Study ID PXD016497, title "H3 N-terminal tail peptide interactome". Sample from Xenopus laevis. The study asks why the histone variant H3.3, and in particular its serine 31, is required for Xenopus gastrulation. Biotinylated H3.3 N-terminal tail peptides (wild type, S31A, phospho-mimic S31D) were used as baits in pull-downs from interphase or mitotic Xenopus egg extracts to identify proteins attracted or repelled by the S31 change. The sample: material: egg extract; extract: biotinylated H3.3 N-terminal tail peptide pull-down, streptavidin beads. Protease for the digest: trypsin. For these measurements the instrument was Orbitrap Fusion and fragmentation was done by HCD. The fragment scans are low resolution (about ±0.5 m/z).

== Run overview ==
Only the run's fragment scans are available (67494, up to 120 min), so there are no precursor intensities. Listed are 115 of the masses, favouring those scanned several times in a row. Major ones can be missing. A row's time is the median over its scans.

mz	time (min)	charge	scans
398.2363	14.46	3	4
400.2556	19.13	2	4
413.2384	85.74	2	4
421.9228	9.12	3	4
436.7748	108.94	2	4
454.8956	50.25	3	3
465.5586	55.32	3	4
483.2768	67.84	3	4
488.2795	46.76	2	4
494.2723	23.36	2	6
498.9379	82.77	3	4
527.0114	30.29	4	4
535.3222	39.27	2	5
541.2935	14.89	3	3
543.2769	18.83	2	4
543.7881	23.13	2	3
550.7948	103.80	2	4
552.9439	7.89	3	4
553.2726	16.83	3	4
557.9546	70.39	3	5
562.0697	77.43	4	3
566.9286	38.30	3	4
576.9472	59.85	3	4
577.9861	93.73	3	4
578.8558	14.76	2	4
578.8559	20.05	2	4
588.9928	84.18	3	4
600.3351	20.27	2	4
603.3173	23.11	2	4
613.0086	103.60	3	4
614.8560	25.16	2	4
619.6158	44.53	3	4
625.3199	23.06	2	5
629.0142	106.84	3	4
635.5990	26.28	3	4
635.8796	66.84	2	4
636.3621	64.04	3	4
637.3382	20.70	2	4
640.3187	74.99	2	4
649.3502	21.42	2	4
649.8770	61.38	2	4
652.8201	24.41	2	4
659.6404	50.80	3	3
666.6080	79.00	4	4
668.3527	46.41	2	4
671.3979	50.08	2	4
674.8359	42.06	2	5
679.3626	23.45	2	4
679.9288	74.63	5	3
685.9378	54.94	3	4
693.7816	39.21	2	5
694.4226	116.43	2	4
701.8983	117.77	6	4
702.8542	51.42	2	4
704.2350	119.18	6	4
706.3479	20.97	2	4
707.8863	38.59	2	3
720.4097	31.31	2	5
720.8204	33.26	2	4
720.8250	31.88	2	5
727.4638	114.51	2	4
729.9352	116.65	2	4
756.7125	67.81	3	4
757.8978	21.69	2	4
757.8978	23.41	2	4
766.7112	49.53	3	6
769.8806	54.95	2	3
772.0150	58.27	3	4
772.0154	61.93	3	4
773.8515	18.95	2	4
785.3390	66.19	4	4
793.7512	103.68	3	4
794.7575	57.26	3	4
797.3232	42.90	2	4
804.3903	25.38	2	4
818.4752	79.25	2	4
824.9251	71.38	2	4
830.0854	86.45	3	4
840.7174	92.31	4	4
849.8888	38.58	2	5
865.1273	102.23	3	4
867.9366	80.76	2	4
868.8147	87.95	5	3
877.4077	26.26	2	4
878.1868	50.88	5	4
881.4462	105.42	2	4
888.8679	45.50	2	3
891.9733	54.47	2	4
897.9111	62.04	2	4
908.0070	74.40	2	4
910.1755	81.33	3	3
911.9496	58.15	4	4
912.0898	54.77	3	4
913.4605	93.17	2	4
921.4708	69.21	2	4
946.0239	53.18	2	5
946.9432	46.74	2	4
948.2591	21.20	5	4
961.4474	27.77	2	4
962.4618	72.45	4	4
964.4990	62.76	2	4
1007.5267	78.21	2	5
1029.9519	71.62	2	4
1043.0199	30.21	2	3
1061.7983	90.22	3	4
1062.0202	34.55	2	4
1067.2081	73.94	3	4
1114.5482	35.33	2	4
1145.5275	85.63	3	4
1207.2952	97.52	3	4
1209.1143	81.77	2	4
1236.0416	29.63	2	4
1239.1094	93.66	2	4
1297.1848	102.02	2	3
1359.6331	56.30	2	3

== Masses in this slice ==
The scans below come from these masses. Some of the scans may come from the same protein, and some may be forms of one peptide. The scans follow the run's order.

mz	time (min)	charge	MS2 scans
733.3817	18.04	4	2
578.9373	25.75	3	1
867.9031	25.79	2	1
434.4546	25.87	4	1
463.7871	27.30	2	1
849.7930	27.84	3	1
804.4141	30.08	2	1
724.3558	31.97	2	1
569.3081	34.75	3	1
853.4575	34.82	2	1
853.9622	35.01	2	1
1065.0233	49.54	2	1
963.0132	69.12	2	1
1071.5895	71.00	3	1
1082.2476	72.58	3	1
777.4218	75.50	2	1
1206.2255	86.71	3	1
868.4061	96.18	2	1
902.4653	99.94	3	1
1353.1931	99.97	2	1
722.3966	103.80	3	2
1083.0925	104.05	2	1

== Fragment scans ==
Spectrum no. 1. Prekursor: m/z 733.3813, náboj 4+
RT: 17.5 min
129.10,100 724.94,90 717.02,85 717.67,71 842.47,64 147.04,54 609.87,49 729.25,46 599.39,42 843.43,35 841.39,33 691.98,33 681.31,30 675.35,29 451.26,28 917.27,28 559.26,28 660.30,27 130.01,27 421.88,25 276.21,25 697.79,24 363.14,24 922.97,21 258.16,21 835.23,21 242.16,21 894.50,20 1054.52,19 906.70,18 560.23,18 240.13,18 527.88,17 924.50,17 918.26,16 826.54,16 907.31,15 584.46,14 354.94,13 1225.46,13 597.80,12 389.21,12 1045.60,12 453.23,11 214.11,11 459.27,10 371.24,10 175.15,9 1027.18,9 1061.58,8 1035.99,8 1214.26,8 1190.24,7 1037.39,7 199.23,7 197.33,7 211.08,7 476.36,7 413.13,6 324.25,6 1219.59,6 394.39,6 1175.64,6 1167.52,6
ID: none found

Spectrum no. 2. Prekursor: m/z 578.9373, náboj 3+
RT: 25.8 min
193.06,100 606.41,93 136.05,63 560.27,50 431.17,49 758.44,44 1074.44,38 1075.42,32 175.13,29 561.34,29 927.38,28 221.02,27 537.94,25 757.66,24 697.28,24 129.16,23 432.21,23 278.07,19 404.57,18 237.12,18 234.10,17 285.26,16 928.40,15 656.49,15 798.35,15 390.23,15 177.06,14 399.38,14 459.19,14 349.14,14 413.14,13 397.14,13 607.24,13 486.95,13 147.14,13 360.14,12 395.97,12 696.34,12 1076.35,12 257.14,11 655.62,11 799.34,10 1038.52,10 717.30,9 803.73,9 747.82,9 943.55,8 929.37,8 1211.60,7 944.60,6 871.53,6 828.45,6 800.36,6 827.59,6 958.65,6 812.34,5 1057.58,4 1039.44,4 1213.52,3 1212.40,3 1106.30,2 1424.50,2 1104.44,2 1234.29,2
ID: GYGFVHFETHEAANR
Posterior probability: 99%
Other candidates: n/a
Source protein: Embryonic polyadenylate-binding protein A (epabp-a, Q98SP8)
Ions assigned:
  136.05 imm. Y
  175.13 y1
  193.06 a2
  221.02 b2
  278.07 b3
  349.14 y6^2
  360.14 y3
  397.14 a4
  404.57 b7^2 or y10^3
  413.14 y4-H2O
  431.17 y4
  459.19 b12^3
  537.94 y9^2
  560.27 y5
  606.41 y10^2
  655.62 y11^2
  697.28 y6
  757.66 y13^2
  798.35 y7
  927.38 y8
  928.40 y8 iso1
  1038.52 b9
  1039.44 b9 iso1
  1074.44 y9
  1075.42 y9 iso1
  1211.60 y10
  1212.40 y10 iso1

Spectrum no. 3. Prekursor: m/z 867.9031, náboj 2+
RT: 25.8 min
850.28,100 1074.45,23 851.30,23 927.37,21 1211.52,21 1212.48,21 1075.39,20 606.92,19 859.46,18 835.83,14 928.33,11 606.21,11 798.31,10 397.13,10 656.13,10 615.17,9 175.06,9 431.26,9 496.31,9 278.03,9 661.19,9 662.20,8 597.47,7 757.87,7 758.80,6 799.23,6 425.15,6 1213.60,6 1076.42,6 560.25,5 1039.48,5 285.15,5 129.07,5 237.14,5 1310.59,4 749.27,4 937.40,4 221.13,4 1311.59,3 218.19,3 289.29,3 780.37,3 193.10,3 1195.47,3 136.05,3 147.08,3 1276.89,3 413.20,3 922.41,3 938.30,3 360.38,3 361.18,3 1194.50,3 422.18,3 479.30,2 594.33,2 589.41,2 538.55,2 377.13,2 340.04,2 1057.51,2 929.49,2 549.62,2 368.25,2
The same neutral mass as scan 2, in a different charge state and at about the same time. Shared peaks include that scan's y4, y5, y7, y8, y9, y10, y10^2 and y13^2.
ID: GYGFVHFETHEAANR
Posterior probability: 99%
Other candidates: n/a
Source protein: Embryonic polyadenylate-binding protein A (epabp-a, Q98SP8)
Ions assigned:
  136.05 imm. Y
  175.06 y1
  193.10 a2
  221.13 b2
  278.03 b3
  397.13 a4
  413.20 y4-H2O
  425.15 b4
  431.26 y4
  496.31 a5
  560.25 y5
  606.21 y10^2
  656.13 y11^2
  661.19 b6
  757.87 y13^2
  798.31 y7
  799.23 y7 iso1
  927.37 y8
  928.33 y8 iso1
  937.40 b8
  938.30 b8 iso1
  1057.51 y9-NH3
  1074.45 y9
  1075.39 y9 iso1
  1194.50 y10-NH3
  1211.52 y10
  1310.59 y11
  1311.59 y11 iso1

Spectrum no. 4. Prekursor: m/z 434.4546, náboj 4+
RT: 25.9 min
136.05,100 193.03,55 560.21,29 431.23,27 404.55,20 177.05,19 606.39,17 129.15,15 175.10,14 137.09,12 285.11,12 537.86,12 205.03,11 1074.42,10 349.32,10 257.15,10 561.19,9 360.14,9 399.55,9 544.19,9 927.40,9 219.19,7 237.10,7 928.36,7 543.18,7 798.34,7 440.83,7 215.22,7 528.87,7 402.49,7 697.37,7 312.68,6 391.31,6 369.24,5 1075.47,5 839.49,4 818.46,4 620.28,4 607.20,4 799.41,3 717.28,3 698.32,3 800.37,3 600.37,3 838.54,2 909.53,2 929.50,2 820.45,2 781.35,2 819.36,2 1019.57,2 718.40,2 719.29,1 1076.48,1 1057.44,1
The same neutral mass as scan 2, in a different charge state and at about the same time. Recurring here: scan 2's y5, y6, y6^2, y7, y8, y9, y9^2 and y10^2.
ID: GYGFVHFETHEAANR
Posterior probability: 99%
Other candidates: n/a
Source protein: Embryonic polyadenylate-binding protein A (epabp-a, Q98SP8)
Ions assigned:
  136.05 imm. Y
  175.10 y1
  193.03 a2
  349.32 y6^2
  360.14 y3
  399.55 y7^2
  404.55 b7^2 or y10^3
  431.23 y4
  528.87 y9-H2O^2
  537.86 y9^2
  543.18 y5-NH3
  560.21 y5
  561.19 y5 iso1
  606.39 y10^2
  697.37 y6
  698.32 y6 iso1
  798.34 y7
  799.41 y7 iso1
  839.49 y14^2
  927.40 y8
  1074.42 y9
  1075.47 y9 iso1

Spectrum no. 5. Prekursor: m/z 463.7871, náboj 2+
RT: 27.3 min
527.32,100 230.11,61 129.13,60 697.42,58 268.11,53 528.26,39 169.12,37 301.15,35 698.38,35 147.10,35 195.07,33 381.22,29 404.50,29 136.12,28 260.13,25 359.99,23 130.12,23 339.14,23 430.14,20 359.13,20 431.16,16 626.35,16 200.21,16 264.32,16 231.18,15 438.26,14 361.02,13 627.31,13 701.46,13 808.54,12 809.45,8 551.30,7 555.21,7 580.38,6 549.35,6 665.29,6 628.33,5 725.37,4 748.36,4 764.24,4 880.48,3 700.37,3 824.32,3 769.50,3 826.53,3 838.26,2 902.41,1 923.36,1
ID: TQAVPAVLK
Posterior probability: 99%
Other candidates: n/a
Source protein: Host cell factor 1 (hcfc1.S, Q640G9)
Ions assigned:
  129.13 y1-H2O
  147.10 y1
  230.11 b2
  260.13 y2
  264.32 y5^2
  301.15 b3
  359.13 y3
  430.14 y4
  527.32 y5
  528.26 y5 iso1
  551.30 b6-NH3
  626.35 y6
  697.42 y7
  698.38 y7 iso1
  808.54 y8-NH3
  809.45 y8-NH3 iso1

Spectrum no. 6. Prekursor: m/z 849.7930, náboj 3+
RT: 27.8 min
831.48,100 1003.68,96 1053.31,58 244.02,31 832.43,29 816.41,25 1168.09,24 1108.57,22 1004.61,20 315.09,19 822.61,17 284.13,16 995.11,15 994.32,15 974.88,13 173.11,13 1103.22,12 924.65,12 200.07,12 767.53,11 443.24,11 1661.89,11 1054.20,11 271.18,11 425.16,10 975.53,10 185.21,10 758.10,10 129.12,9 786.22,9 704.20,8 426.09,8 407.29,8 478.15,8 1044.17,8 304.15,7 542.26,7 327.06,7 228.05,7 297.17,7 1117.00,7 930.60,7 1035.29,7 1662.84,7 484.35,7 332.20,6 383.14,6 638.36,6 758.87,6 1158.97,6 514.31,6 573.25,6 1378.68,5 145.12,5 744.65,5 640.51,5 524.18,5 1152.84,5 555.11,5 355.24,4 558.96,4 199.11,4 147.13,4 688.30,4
ID: TAAAQVGTSVPGSNTQNRPIITVHK
Posterior probability: 99%
Other candidates: n/a
Source protein: Host cell factor 1 (hcfc1.S, Q640G9)
Ions assigned:
  129.12 y1-H2O
  145.12 a2
  147.13 y1
  173.11 b2
  244.02 b3
  284.13 y2
  297.17 b4-H2O
  315.09 b4
  383.14 y3
  425.16 b5-H2O
  443.24 b5
  484.35 y4
  514.31 a6
  524.18 b6-H2O
  542.26 b6
  816.41 y24^3
  822.61 y15-H2O^2
  831.48 y15^2
  924.65 y17^2
  974.88 y18^2
  1003.68 y19^2
  1044.17 y20-H2O^2
  1053.31 y20^2
  1108.57 y21-NH3^2 or y21-H2O^2
  1117.00 y21^2
  1152.84 y22^2
  1661.89 y15
  1662.84 y15 iso1

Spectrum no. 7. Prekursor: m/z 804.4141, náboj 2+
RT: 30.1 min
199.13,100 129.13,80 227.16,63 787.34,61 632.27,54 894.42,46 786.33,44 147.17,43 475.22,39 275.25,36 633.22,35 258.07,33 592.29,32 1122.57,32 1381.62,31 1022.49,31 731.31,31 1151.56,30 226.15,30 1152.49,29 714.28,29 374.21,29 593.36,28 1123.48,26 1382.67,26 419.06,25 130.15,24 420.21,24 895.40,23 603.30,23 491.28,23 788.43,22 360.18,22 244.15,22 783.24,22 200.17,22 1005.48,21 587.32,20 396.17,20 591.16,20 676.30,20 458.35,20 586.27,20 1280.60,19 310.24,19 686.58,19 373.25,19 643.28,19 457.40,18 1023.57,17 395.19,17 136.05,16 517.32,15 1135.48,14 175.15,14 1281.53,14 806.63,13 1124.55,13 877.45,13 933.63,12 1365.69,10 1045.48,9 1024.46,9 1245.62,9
ID: LLTEEQYQQTVQK
Posterior probability: 99%
Other candidates: n/a
Source protein: 28S ribosomal protein S22, mitochondrial isoform X1 (mrps22.L, A0A8J1KPZ9)
Ions assigned:
  129.13 y1-H2O
  136.05 imm. Y
  147.17 y1
  199.13 a2
  227.16 b2
  258.07 y2-NH3
  275.25 y2
  310.24 b3-H2O
  374.21 y3
  475.22 y4
  586.27 b5
  603.30 y5
  714.28 b6
  731.31 y6
  877.45 b7 or y7-NH3
  894.42 y7
  895.40 y7 iso1
  1005.48 b8
  1022.49 y8
  1023.57 y8 iso1
  1151.56 y9
  1280.60 y10
  1281.53 y10 iso1
  1381.62 y11
  1382.67 y11 iso1

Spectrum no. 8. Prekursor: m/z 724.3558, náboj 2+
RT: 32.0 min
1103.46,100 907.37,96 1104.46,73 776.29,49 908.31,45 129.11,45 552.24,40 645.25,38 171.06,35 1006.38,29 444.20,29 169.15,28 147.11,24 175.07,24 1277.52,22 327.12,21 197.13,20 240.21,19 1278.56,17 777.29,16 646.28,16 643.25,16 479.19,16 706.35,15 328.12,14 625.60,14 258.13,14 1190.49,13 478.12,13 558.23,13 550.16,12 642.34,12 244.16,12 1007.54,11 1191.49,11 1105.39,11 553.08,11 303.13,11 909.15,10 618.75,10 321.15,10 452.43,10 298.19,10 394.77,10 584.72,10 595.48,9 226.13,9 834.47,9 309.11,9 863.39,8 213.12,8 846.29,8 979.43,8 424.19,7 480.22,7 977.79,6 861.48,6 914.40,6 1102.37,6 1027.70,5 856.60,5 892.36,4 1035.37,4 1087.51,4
ID: VASSPVMMSNPATR
Posterior probability: 99%
Other candidates: n/a
Source protein: a variant or close relative of Host cell factor 1 (hcfc1.S, Q640G9)
Ions assigned:
  171.06 b2
  175.07 y1
  240.21 b3-H2O
  258.13 b3 or y2-H2O
  327.12 b4-H2O
  424.19 b5-H2O
  444.20 y4
  552.24 y10^2
  558.23 y5
  645.25 y6
  646.28 y6 iso1
  776.29 y7
  777.29 y7 iso1
  907.37 y8
  908.31 y8 iso1
  1006.38 y9
  1007.54 y9 iso1
  1103.46 y10
  1104.46 y10 iso1
  1190.49 y11
  1191.49 y11 iso1
  1277.52 y12
  1278.56 y12 iso1

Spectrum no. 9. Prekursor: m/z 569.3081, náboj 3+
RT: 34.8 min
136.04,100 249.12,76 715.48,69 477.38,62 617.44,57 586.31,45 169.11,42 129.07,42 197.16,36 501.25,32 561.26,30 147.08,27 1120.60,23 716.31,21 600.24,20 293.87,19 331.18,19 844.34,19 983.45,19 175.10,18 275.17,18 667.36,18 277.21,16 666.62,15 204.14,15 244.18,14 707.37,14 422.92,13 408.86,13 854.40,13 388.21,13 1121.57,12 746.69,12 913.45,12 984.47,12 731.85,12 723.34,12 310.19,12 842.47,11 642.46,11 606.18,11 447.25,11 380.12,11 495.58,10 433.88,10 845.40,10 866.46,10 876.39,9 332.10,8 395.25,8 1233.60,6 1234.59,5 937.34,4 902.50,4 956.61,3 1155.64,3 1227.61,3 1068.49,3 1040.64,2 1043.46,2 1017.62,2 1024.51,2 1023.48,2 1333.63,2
ID: IYPVIHEMHPTLAGK
Posterior probability: 99%
Other candidates: n/a
Source protein: Embryonic polyadenylate-binding protein A (epabp-a, Q98SP8)
Ions assigned:
  129.07 y1-H2O
  136.04 imm. Y
  147.08 y1
  204.14 y2
  249.12 a2
  275.17 y3
  277.21 b2
  293.87 y6^2 or b5^2
  388.21 y4
  477.38 y13^3
  561.26 y10^2 or b9^2
  586.31 y6 or b5
  600.24 b10-H2O^2
  617.44 y11^2
  715.48 y13^2
  723.34 y7 or b6
  854.40 y8
  983.45 y9 or b8
  1120.60 y10 or b9
  1233.60 y11
  1234.59 y11 iso1

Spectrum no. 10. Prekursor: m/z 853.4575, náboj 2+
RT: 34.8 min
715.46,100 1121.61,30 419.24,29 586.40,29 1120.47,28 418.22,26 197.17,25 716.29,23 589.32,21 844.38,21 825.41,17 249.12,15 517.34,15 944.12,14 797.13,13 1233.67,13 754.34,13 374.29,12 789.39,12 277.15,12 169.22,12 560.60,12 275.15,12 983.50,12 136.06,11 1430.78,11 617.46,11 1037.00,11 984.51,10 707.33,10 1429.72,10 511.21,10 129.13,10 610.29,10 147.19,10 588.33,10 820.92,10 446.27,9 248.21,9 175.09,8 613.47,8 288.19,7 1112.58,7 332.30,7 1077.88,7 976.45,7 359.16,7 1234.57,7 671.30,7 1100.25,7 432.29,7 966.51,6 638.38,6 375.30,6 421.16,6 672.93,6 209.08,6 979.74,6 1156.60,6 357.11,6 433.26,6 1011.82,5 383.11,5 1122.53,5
The same neutral mass as scan 9, at another charge and at about the same time. The peaks in common include scan 9's b2, y1, y3, y11, y11^2 and y13^2.
ID: IYPVIHEMHPTLAGK
Posterior probability: 99%
Other candidates: n/a
Source protein: Embryonic polyadenylate-binding protein A (epabp-a, Q98SP8)
Ions assigned:
  129.13 y1-H2O
  136.06 imm. Y
  147.19 y1
  249.12 a2
  275.15 y3
  277.15 b2
  374.29 b3
  586.40 y6 or b5
  617.46 y11^2
  715.46 y13^2
  797.13 y14^2
  844.38 parent-H2O^2
  983.50 y9 or b8
  1120.47 y10 or b9
  1233.67 y11
  1234.57 y11 iso1
  1429.72 y13
  1430.78 y13 iso1

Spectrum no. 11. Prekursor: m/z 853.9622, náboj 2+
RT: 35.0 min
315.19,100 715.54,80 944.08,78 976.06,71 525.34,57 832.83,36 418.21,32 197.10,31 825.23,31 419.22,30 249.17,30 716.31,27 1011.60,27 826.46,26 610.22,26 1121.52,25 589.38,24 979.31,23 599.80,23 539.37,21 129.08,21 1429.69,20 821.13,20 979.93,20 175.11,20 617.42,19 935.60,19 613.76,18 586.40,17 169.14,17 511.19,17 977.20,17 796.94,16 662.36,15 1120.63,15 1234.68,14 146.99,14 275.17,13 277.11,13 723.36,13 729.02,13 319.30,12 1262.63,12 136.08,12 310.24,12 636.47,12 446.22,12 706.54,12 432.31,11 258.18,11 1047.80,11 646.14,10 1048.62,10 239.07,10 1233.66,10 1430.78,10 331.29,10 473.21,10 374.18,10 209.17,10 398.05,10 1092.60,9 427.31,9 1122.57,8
ID: IYPVIHEMHPTLAGK via the M+1 peak
Posterior probability: 99%
Other candidates: n/a
Source protein: Embryonic polyadenylate-binding protein A (epabp-a, Q98SP8)
Ions assigned:
  129.08 y1-H2O
  136.08 imm. Y
  146.99 y1
  249.17 a2
  258.18 y3-NH3
  275.17 y3
  277.11 b2
  374.18 b3
  473.21 b4
  586.40 y6 or b5
  617.42 y11^2
  715.54 y13^2
  723.36 b6 or y7
  796.94 y14^2
  1120.63 y10 or b9
  1233.66 y11
  1429.69 y13
  1430.78 y13 iso1

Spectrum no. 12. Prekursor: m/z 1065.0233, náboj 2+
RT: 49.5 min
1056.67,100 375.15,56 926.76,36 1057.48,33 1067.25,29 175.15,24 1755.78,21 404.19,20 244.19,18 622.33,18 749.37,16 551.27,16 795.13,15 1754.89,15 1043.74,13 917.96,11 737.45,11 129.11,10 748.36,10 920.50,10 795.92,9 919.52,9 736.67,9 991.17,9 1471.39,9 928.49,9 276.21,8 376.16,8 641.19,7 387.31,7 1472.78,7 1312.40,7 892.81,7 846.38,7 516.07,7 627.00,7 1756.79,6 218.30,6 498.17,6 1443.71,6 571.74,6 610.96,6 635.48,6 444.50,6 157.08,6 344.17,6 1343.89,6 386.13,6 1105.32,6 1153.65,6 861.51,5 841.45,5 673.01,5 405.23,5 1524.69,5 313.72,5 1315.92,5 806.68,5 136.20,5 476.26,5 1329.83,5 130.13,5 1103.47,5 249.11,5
ID: RSLSYAYINFQQPADAER
Posterior probability: 90%
Other candidates: n/a
Source protein: Embryonic polyadenylate-binding protein A (epabp-a, Q98SP8)
Ions assigned:
  129.11 a1
  136.20 imm. Y
  157.08 y1-H2O
  175.15 y1
  244.19 b2
  375.15 y3
  376.16 y3 iso1
  736.67 b12^2
  841.45 b7
  1343.89 b11
  1443.71 a12
  1754.89 b15
  1755.78 y15-NH3
  1756.79 y15-NH3 iso1

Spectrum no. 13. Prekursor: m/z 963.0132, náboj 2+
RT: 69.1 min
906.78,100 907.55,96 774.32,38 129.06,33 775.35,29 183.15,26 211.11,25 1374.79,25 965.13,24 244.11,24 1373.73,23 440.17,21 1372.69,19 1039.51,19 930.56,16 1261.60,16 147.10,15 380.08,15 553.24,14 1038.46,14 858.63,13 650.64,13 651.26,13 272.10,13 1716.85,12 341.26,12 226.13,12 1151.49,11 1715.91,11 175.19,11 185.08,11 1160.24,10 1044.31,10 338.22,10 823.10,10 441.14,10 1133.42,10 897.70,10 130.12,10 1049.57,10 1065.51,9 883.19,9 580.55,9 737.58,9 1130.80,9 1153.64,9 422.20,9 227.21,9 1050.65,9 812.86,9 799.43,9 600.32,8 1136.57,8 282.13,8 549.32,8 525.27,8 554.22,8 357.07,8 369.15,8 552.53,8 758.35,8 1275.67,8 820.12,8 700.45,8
ID: IPPSSAPTMLGVPAGATMVK
Posterior probability: 90%
Other candidates: n/a
Source protein: Host cell factor 1 (hcfc1.S, Q640G9)
Ions assigned:
  129.06 y1-H2O
  147.10 y1
  183.15 a2
  211.11 b2
  525.27 a6
  549.32 y5
  553.24 b6
  774.32 y8
  906.78 y19^2
  930.56 y10
  1151.49 b12
  1275.67 y13
  1372.69 y14

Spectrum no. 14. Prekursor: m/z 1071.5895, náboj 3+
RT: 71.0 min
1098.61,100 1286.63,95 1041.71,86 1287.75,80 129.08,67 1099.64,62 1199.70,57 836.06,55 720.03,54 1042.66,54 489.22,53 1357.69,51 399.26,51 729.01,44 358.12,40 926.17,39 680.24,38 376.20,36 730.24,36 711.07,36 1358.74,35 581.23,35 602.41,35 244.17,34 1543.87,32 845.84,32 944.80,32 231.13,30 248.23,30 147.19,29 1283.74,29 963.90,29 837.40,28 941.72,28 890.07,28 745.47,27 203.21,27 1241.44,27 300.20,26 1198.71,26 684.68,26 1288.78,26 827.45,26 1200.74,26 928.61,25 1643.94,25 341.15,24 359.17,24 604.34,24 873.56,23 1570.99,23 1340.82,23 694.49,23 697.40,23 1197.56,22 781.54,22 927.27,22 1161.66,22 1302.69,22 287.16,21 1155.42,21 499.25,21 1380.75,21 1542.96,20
ID: VMSVVQTKPVQTSAITGQASTGPLTQIIQTK
Posterior probability: 99%
Other candidates: n/a
Source protein: a variant or close relative of Host cell factor 1 (hcfc1.S, Q640G9)
Ions assigned:
  129.08 y1-H2O
  147.19 y1
  231.13 b2
  248.23 y2
  300.20 b3-H2O
  376.20 y3
  489.22 y4
  499.25 b5-NH3
  602.41 y5
  729.01 b14^2
  745.47 b7
  827.45 b16-NH3^2 or b16-H2O^2
  836.06 b16^2
  873.56 b8
  928.61 b18^2
  963.90 b19^2
  1041.71 y9
  1042.66 y9 iso1
  1098.61 y10
  1099.64 y10 iso1
  1161.66 y23-H2O^2
  1197.56 b11
  1199.70 y11
  1200.74 y11 iso1
  1286.63 y12
  1287.75 y12 iso1
  1357.69 y13
  1358.74 y13 iso1
  1542.96 y15
  1643.94 y16

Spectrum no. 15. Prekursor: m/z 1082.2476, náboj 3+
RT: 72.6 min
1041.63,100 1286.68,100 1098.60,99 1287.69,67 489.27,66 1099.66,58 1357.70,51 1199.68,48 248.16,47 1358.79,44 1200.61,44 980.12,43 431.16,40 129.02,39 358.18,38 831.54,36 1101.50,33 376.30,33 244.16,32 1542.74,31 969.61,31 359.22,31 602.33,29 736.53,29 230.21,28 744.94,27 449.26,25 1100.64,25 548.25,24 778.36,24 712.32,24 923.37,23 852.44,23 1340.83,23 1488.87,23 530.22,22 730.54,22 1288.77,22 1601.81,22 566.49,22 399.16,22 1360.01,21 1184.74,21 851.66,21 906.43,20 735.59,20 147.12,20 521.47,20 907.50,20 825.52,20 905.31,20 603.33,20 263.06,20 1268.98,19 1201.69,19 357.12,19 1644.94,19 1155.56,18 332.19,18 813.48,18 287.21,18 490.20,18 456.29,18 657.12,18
ID: MMSVVQTKPVQTSAITGQASTGPLTQIIQTK
Posterior probability: 99%
Other candidates: n/a
Source protein: Host cell factor 1 (hcfc1.S, Q640G9)
Ions assigned:
  129.02 y1-H2O
  147.12 y1
  248.16 y2
  263.06 b2
  358.18 y3-H2O
  376.30 y3
  431.16 b4-H2O
  449.26 b4
  489.27 y4
  490.20 y4 iso1
  521.47 y9^2
  530.22 b5-H2O
  548.25 b5
  602.33 y5
  712.32 y6-H2O
  730.54 y6
  744.94 b14^2
  813.48 y7-H2O or y16-H2O^2
  831.54 y7
  852.44 b16^2
  980.12 b19^2
  1041.63 y9
  1098.60 y10
  1099.66 y10 iso1
  1101.50 b10
  1199.68 y11
  1200.61 y11 iso1
  1286.68 y12
  1287.69 y12 iso1
  1357.70 y13
  1358.79 y13 iso1
  1542.74 y15
  1601.81 b15

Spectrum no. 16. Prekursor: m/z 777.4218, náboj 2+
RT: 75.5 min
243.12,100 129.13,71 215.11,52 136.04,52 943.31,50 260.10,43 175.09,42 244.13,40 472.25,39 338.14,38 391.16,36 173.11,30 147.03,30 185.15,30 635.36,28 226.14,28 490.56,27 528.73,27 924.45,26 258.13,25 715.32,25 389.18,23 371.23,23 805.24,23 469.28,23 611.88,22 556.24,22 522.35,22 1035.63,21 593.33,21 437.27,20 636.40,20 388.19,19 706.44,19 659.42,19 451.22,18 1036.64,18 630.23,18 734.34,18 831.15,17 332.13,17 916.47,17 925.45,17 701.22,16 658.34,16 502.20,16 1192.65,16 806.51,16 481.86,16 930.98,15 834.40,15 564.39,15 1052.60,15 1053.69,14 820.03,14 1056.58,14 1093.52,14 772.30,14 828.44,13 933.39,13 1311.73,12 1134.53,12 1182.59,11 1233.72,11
ID: LEMQQAALISHIVT
Posterior probability: 99%
Other candidates: n/a
Source protein: Large ribosomal subunit protein bL17m (mrpl17.S, Q6DKL9)
Ions assigned:
  215.11 a2
  243.12 b2
  332.13 y3
  451.22 y4-H2O
  469.28 y4
  502.20 b4
  556.24 y5
  630.23 b5
  701.22 b6
  772.30 b7
  924.45 y9
  925.45 y9 iso1
  1035.63 y10-NH3
  1052.60 y10
  1311.73 y12

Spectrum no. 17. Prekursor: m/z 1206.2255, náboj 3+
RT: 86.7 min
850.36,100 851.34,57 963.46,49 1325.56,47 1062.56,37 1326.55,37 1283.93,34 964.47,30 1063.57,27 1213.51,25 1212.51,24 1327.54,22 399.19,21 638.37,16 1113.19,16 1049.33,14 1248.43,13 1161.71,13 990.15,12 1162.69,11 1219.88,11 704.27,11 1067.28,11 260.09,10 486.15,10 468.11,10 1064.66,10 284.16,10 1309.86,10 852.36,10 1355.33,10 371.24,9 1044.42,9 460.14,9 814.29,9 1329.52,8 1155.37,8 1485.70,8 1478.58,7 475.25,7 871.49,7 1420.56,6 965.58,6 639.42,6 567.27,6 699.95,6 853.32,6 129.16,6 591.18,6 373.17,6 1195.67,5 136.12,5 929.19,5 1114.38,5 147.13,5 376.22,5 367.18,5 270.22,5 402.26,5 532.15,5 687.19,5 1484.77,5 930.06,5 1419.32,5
ID: ATNMMVTHYYLPADDSVNDDDSVVLPDYSQLK
Posterior probability: 90%
Other candidates: n/a
Source protein: Host cell factor 1 (hcfc1.S, Q640G9)
Ions assigned:
  129.16 y1-H2O
  136.12 imm. Y
  147.13 y1
  260.09 y2
  371.24 y3-NH3
  475.25 y4
  638.37 y5
  639.42 y5 iso1
  850.36 y7
  851.34 y7 iso1
  963.46 y8
  964.47 y8 iso1
  1044.42 y9-H2O
  1049.33 b9
  1062.56 y9
  1063.57 y9 iso1
  1067.28 y28^3
  1161.71 y10
  1162.69 y10 iso1
  1212.51 b10
  1219.88 b22-H2O^2 or b22-NH3^2
  1248.43 y11
  1325.56 b11
  1326.55 b11 iso1
  1478.58 y13

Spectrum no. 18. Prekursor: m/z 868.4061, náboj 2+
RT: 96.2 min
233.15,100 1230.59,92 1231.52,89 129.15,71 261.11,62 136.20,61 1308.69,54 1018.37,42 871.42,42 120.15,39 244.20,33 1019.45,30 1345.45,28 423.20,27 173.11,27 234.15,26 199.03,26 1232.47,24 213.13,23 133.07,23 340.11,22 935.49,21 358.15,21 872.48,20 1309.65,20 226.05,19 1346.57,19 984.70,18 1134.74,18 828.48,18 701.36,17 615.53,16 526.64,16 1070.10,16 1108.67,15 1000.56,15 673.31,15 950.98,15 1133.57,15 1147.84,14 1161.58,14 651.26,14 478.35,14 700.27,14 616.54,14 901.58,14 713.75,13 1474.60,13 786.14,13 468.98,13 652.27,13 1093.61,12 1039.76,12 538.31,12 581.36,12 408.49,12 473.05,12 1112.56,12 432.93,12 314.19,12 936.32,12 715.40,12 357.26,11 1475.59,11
ID: FLEDPDFGYIDFTR via the M+1 peak
Posterior probability: 99%
Other candidates: n/a
Source protein: MGC81239 protein (sesn2.L, Q6NU55)
Ions assigned:
  136.20 imm. Y
  233.15 a2
  261.11 b2
  423.20 y3
  538.31 y4
  651.26 y5
  673.31 y11^2
  700.27 b6-NH3
  871.42 y7
  872.48 y7 iso1
  1018.37 y8
  1019.45 y8 iso1
  1133.57 y9
  1230.59 y10
  1231.52 y10 iso1
  1345.45 y11
  1346.57 y11 iso1
  1474.60 y12
  1475.59 y12 iso1

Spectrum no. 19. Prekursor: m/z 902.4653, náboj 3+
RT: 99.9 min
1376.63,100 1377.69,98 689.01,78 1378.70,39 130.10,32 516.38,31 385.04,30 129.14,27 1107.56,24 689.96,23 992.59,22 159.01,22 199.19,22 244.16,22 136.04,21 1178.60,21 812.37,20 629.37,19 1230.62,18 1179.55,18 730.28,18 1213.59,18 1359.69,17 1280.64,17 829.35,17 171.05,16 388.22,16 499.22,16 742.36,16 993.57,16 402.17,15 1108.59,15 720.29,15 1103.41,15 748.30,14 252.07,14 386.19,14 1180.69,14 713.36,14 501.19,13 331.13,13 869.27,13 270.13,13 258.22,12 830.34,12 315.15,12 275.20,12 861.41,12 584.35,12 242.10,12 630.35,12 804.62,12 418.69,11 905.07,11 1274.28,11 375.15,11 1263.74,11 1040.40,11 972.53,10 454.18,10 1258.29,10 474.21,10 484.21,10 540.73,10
ID: ANTNSLEVSWGAVPTADSYLLQLQK
Posterior probability: 99%
Other candidates: n/a
Source protein: Host cell factor 1 (hcfc1.S, Q640G9)
Ions assigned:
  130.10 y1-NH3
  136.04 imm. Y
  159.01 imm. W
  275.20 y2
  315.15 y5^2
  388.22 y3
  499.22 y4-NH3
  516.38 y4
  629.37 y5
  689.01 y12^2
  730.28 b7
  742.36 y6
  812.37 b8-NH3
  829.35 b8
  992.59 y8
  993.57 y8 iso1
  1107.56 y9
  1108.59 y9 iso1
  1178.60 y10
  1179.55 y10 iso1
  1230.62 b12
  1280.64 b24^2
  1359.69 y12-NH3
  1376.63 y12
  1377.69 y12 iso1

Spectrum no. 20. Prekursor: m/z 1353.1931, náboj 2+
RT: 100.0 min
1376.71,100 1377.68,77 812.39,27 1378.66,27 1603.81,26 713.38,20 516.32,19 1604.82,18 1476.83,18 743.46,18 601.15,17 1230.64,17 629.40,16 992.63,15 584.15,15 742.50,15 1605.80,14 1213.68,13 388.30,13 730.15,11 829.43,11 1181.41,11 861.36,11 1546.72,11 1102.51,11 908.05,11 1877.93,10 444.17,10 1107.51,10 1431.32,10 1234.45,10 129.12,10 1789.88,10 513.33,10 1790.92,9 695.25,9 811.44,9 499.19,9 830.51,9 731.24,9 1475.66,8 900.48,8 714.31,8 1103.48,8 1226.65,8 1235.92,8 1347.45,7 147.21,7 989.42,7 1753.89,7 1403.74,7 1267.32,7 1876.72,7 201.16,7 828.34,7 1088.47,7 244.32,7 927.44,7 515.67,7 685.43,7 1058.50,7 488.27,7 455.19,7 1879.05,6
Same neutral mass as scan 19, in a different charge state and at about the same time. The peaks in common include scan 19's b12, y3, y4, y5, y6, y8, y9 and y12.
ID: ANTNSLEVSWGAVPTADSYLLQLQK
Posterior probability: 99%
Other candidates: n/a
Source protein: Host cell factor 1 (hcfc1.S, Q640G9)
Ions assigned:
  129.12 y1-H2O
  147.21 y1
  388.30 y3
  488.27 b5
  516.32 y4
  584.15 b6-NH3
  601.15 b6
  629.40 y5
  713.38 b7-NH3
  714.31 b7-NH3 iso1
  742.50 y6
  811.44 b8-H2O
  812.39 b8-NH3
  829.43 b8
  992.63 y8
  1102.51 b10
  1103.48 b10 iso1
  1107.51 y9
  1230.64 b12
  1376.71 y12
  1377.68 y12 iso1
  1546.72 y14
  1603.81 y15
  1604.82 y15 iso1
  1789.88 y16
  1790.92 y16 iso1

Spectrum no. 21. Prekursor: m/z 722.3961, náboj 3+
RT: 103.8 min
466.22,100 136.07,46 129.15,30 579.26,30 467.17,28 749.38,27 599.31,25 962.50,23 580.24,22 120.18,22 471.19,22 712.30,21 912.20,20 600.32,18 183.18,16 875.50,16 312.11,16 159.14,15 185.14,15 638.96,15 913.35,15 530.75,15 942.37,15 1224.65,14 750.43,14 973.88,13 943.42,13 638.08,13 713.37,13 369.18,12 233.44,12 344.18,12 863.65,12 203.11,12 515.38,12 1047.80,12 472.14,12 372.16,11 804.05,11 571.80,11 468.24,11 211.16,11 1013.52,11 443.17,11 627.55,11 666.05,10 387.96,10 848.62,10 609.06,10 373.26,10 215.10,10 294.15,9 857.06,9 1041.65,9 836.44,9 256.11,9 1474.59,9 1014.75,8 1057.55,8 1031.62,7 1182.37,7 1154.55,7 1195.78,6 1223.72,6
ID: AGSGVVAWDVPITYGILPPPR
Posterior probability: 99%
Other candidates: n/a
Source protein: Host cell factor 1 (hcfc1.S, Q640G9)
Ions assigned:
  129.15 b2
  136.07 imm. Y
  159.14 imm. W
  185.14 y3^2
  369.18 y3
  372.16 b5
  443.17 a6
  466.22 y4
  467.17 y4 iso1
  471.19 b6
  579.26 y5
  627.55 b13^2
  749.38 y7
  750.43 y7 iso1
  942.37 b10
  1013.52 y9
  1047.80 y20^2
  1223.72 y11

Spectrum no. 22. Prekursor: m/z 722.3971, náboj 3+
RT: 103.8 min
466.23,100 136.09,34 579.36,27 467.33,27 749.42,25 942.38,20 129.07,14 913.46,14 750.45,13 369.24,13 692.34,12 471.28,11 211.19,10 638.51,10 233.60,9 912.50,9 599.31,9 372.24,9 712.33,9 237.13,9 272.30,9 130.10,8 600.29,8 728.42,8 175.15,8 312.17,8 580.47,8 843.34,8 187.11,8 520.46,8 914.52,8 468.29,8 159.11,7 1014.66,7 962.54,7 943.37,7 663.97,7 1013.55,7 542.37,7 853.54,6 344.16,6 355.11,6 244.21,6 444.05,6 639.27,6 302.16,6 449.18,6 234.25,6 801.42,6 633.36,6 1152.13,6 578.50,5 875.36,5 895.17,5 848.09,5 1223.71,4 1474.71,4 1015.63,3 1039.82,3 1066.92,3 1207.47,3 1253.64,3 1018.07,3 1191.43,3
The same precursor as scan 21 and at about the same time. Recurring here: scan 21's b6, b10, y3, y4, y5, y7, y9 and y11.
ID: AGSGVVAWDVPITYGILPPPR
Posterior probability: 99%
Other candidates: n/a
Source protein: Host cell factor 1 (hcfc1.S, Q640G9)
Ions assigned:
  129.07 b2
  136.09 imm. Y
  159.11 imm. W
  175.15 y1
  233.60 y4^2
  272.30 y2
  344.16 a5
  369.24 y3
  372.24 b5
  449.18 y4-NH3
  466.23 y4
  467.33 y4 iso1
  471.28 b6
  520.46 b11^2
  542.37 b7
  579.36 y5
  580.47 y5 iso1
  692.34 y6
  728.42 b8
  749.42 y7
  750.45 y7 iso1
  843.34 b9
  848.09 y15^2
  912.50 y8
  942.38 b10
  943.37 b10 iso1
  1013.55 y9
  1223.71 y11
  1253.64 b13

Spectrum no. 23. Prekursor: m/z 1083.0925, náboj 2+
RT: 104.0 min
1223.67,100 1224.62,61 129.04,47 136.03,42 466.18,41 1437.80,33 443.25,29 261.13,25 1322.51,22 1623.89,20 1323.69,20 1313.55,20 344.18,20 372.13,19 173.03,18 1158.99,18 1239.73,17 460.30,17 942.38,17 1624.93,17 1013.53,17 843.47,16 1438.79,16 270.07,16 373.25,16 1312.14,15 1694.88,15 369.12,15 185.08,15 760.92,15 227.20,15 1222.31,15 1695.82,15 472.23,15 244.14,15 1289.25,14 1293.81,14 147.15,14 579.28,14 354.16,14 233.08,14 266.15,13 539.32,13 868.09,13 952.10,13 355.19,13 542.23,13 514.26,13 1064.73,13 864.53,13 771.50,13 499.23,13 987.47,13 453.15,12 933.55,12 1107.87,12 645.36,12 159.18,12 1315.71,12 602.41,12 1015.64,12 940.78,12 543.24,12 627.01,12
The same neutral mass as scan 22, in a different charge state and at about the same time. Shared peaks include that scan's b7, b9, b10, y3, y4, y5, y9 and y11.
ID: AGSGVVAWDVPITYGILPPPR
Posterior probability: 99%
Other candidates: n/a
Source protein: Host cell factor 1 (hcfc1.S, Q640G9)
Ions assigned:
  129.04 b2
  136.03 imm. Y
  159.18 imm. W
  344.18 a5
  354.16 b5-H2O
  369.12 y3
  372.13 b5
  443.25 a6
  453.15 b6-H2O
  466.18 y4
  514.26 a7
  542.23 b7
  579.28 y5
  843.47 b9
  942.38 b10
  1013.53 y9
  1223.67 y11
  1224.62 y11 iso1
  1437.80 y13
  1438.79 y13 iso1
  1623.89 y14
  1624.93 y14 iso1
  1694.88 y15
  1695.82 y15 iso1

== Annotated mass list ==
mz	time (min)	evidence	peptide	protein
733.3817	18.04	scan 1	unlabelled	-
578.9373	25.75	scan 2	GYGFVHFETHEAANR	epabp-a
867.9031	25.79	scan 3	GYGFVHFETHEAANR	epabp-a
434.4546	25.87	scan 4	GYGFVHFETHEAANR	epabp-a
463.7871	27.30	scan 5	TQAVPAVLK	hcfc1.S
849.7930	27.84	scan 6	TAAAQVGTSVPGSNTQNRPIITVHK	hcfc1.S
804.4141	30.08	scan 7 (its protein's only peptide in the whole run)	LLTEEQYQQTVQK	mrps22.L (rests on one peptide)
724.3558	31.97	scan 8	VASSPVMMSNPATR	a variant or close relative of hcfc1.S
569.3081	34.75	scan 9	IYPVIHEMHPTLAGK	epabp-a
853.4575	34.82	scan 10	IYPVIHEMHPTLAGK	epabp-a
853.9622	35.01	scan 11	IYPVIHEMHPTLAGK via the M+1 peak	epabp-a
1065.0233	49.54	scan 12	RSLSYAYINFQQPADAER	epabp-a
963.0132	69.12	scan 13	IPPSSAPTMLGVPAGATMVK	hcfc1.S
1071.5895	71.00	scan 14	VMSVVQTKPVQTSAITGQASTGPLTQIIQTK	a variant or close relative of hcfc1.S
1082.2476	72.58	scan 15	MMSVVQTKPVQTSAITGQASTGPLTQIIQTK	hcfc1.S
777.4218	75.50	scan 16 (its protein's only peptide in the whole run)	LEMQQAALISHIVT	mrpl17.S (rests on one peptide)
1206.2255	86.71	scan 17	ATNMMVTHYYLPADDSVNDDDSVVLPDYSQLK	hcfc1.S
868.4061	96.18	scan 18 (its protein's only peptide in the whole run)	FLEDPDFGYIDFTR via the M+1 peak	sesn2.L (rests on one peptide)
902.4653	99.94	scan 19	ANTNSLEVSWGAVPTADSYLLQLQK	hcfc1.S
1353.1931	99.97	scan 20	ANTNSLEVSWGAVPTADSYLLQLQK	hcfc1.S
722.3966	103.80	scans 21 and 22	AGSGVVAWDVPITYGILPPPR	hcfc1.S
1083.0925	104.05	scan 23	AGSGVVAWDVPITYGILPPPR	hcfc1.S

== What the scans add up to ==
- Scans 2, 3, 4, 9, 10, 11 and 12: 3 peptides of Embryonic polyadenylate-binding protein A (epabp-a, Q98SP8). These scans cover residues 50-67, 139-153 and 563-577 of its 629 residues.
- Scans 5, 6, 8, 13, 14, 15, 17, 19, 20, 21, 22 and 23: 9 peptides of Host cell factor 1 (hcfc1.S, Q640G9) or of its close relatives.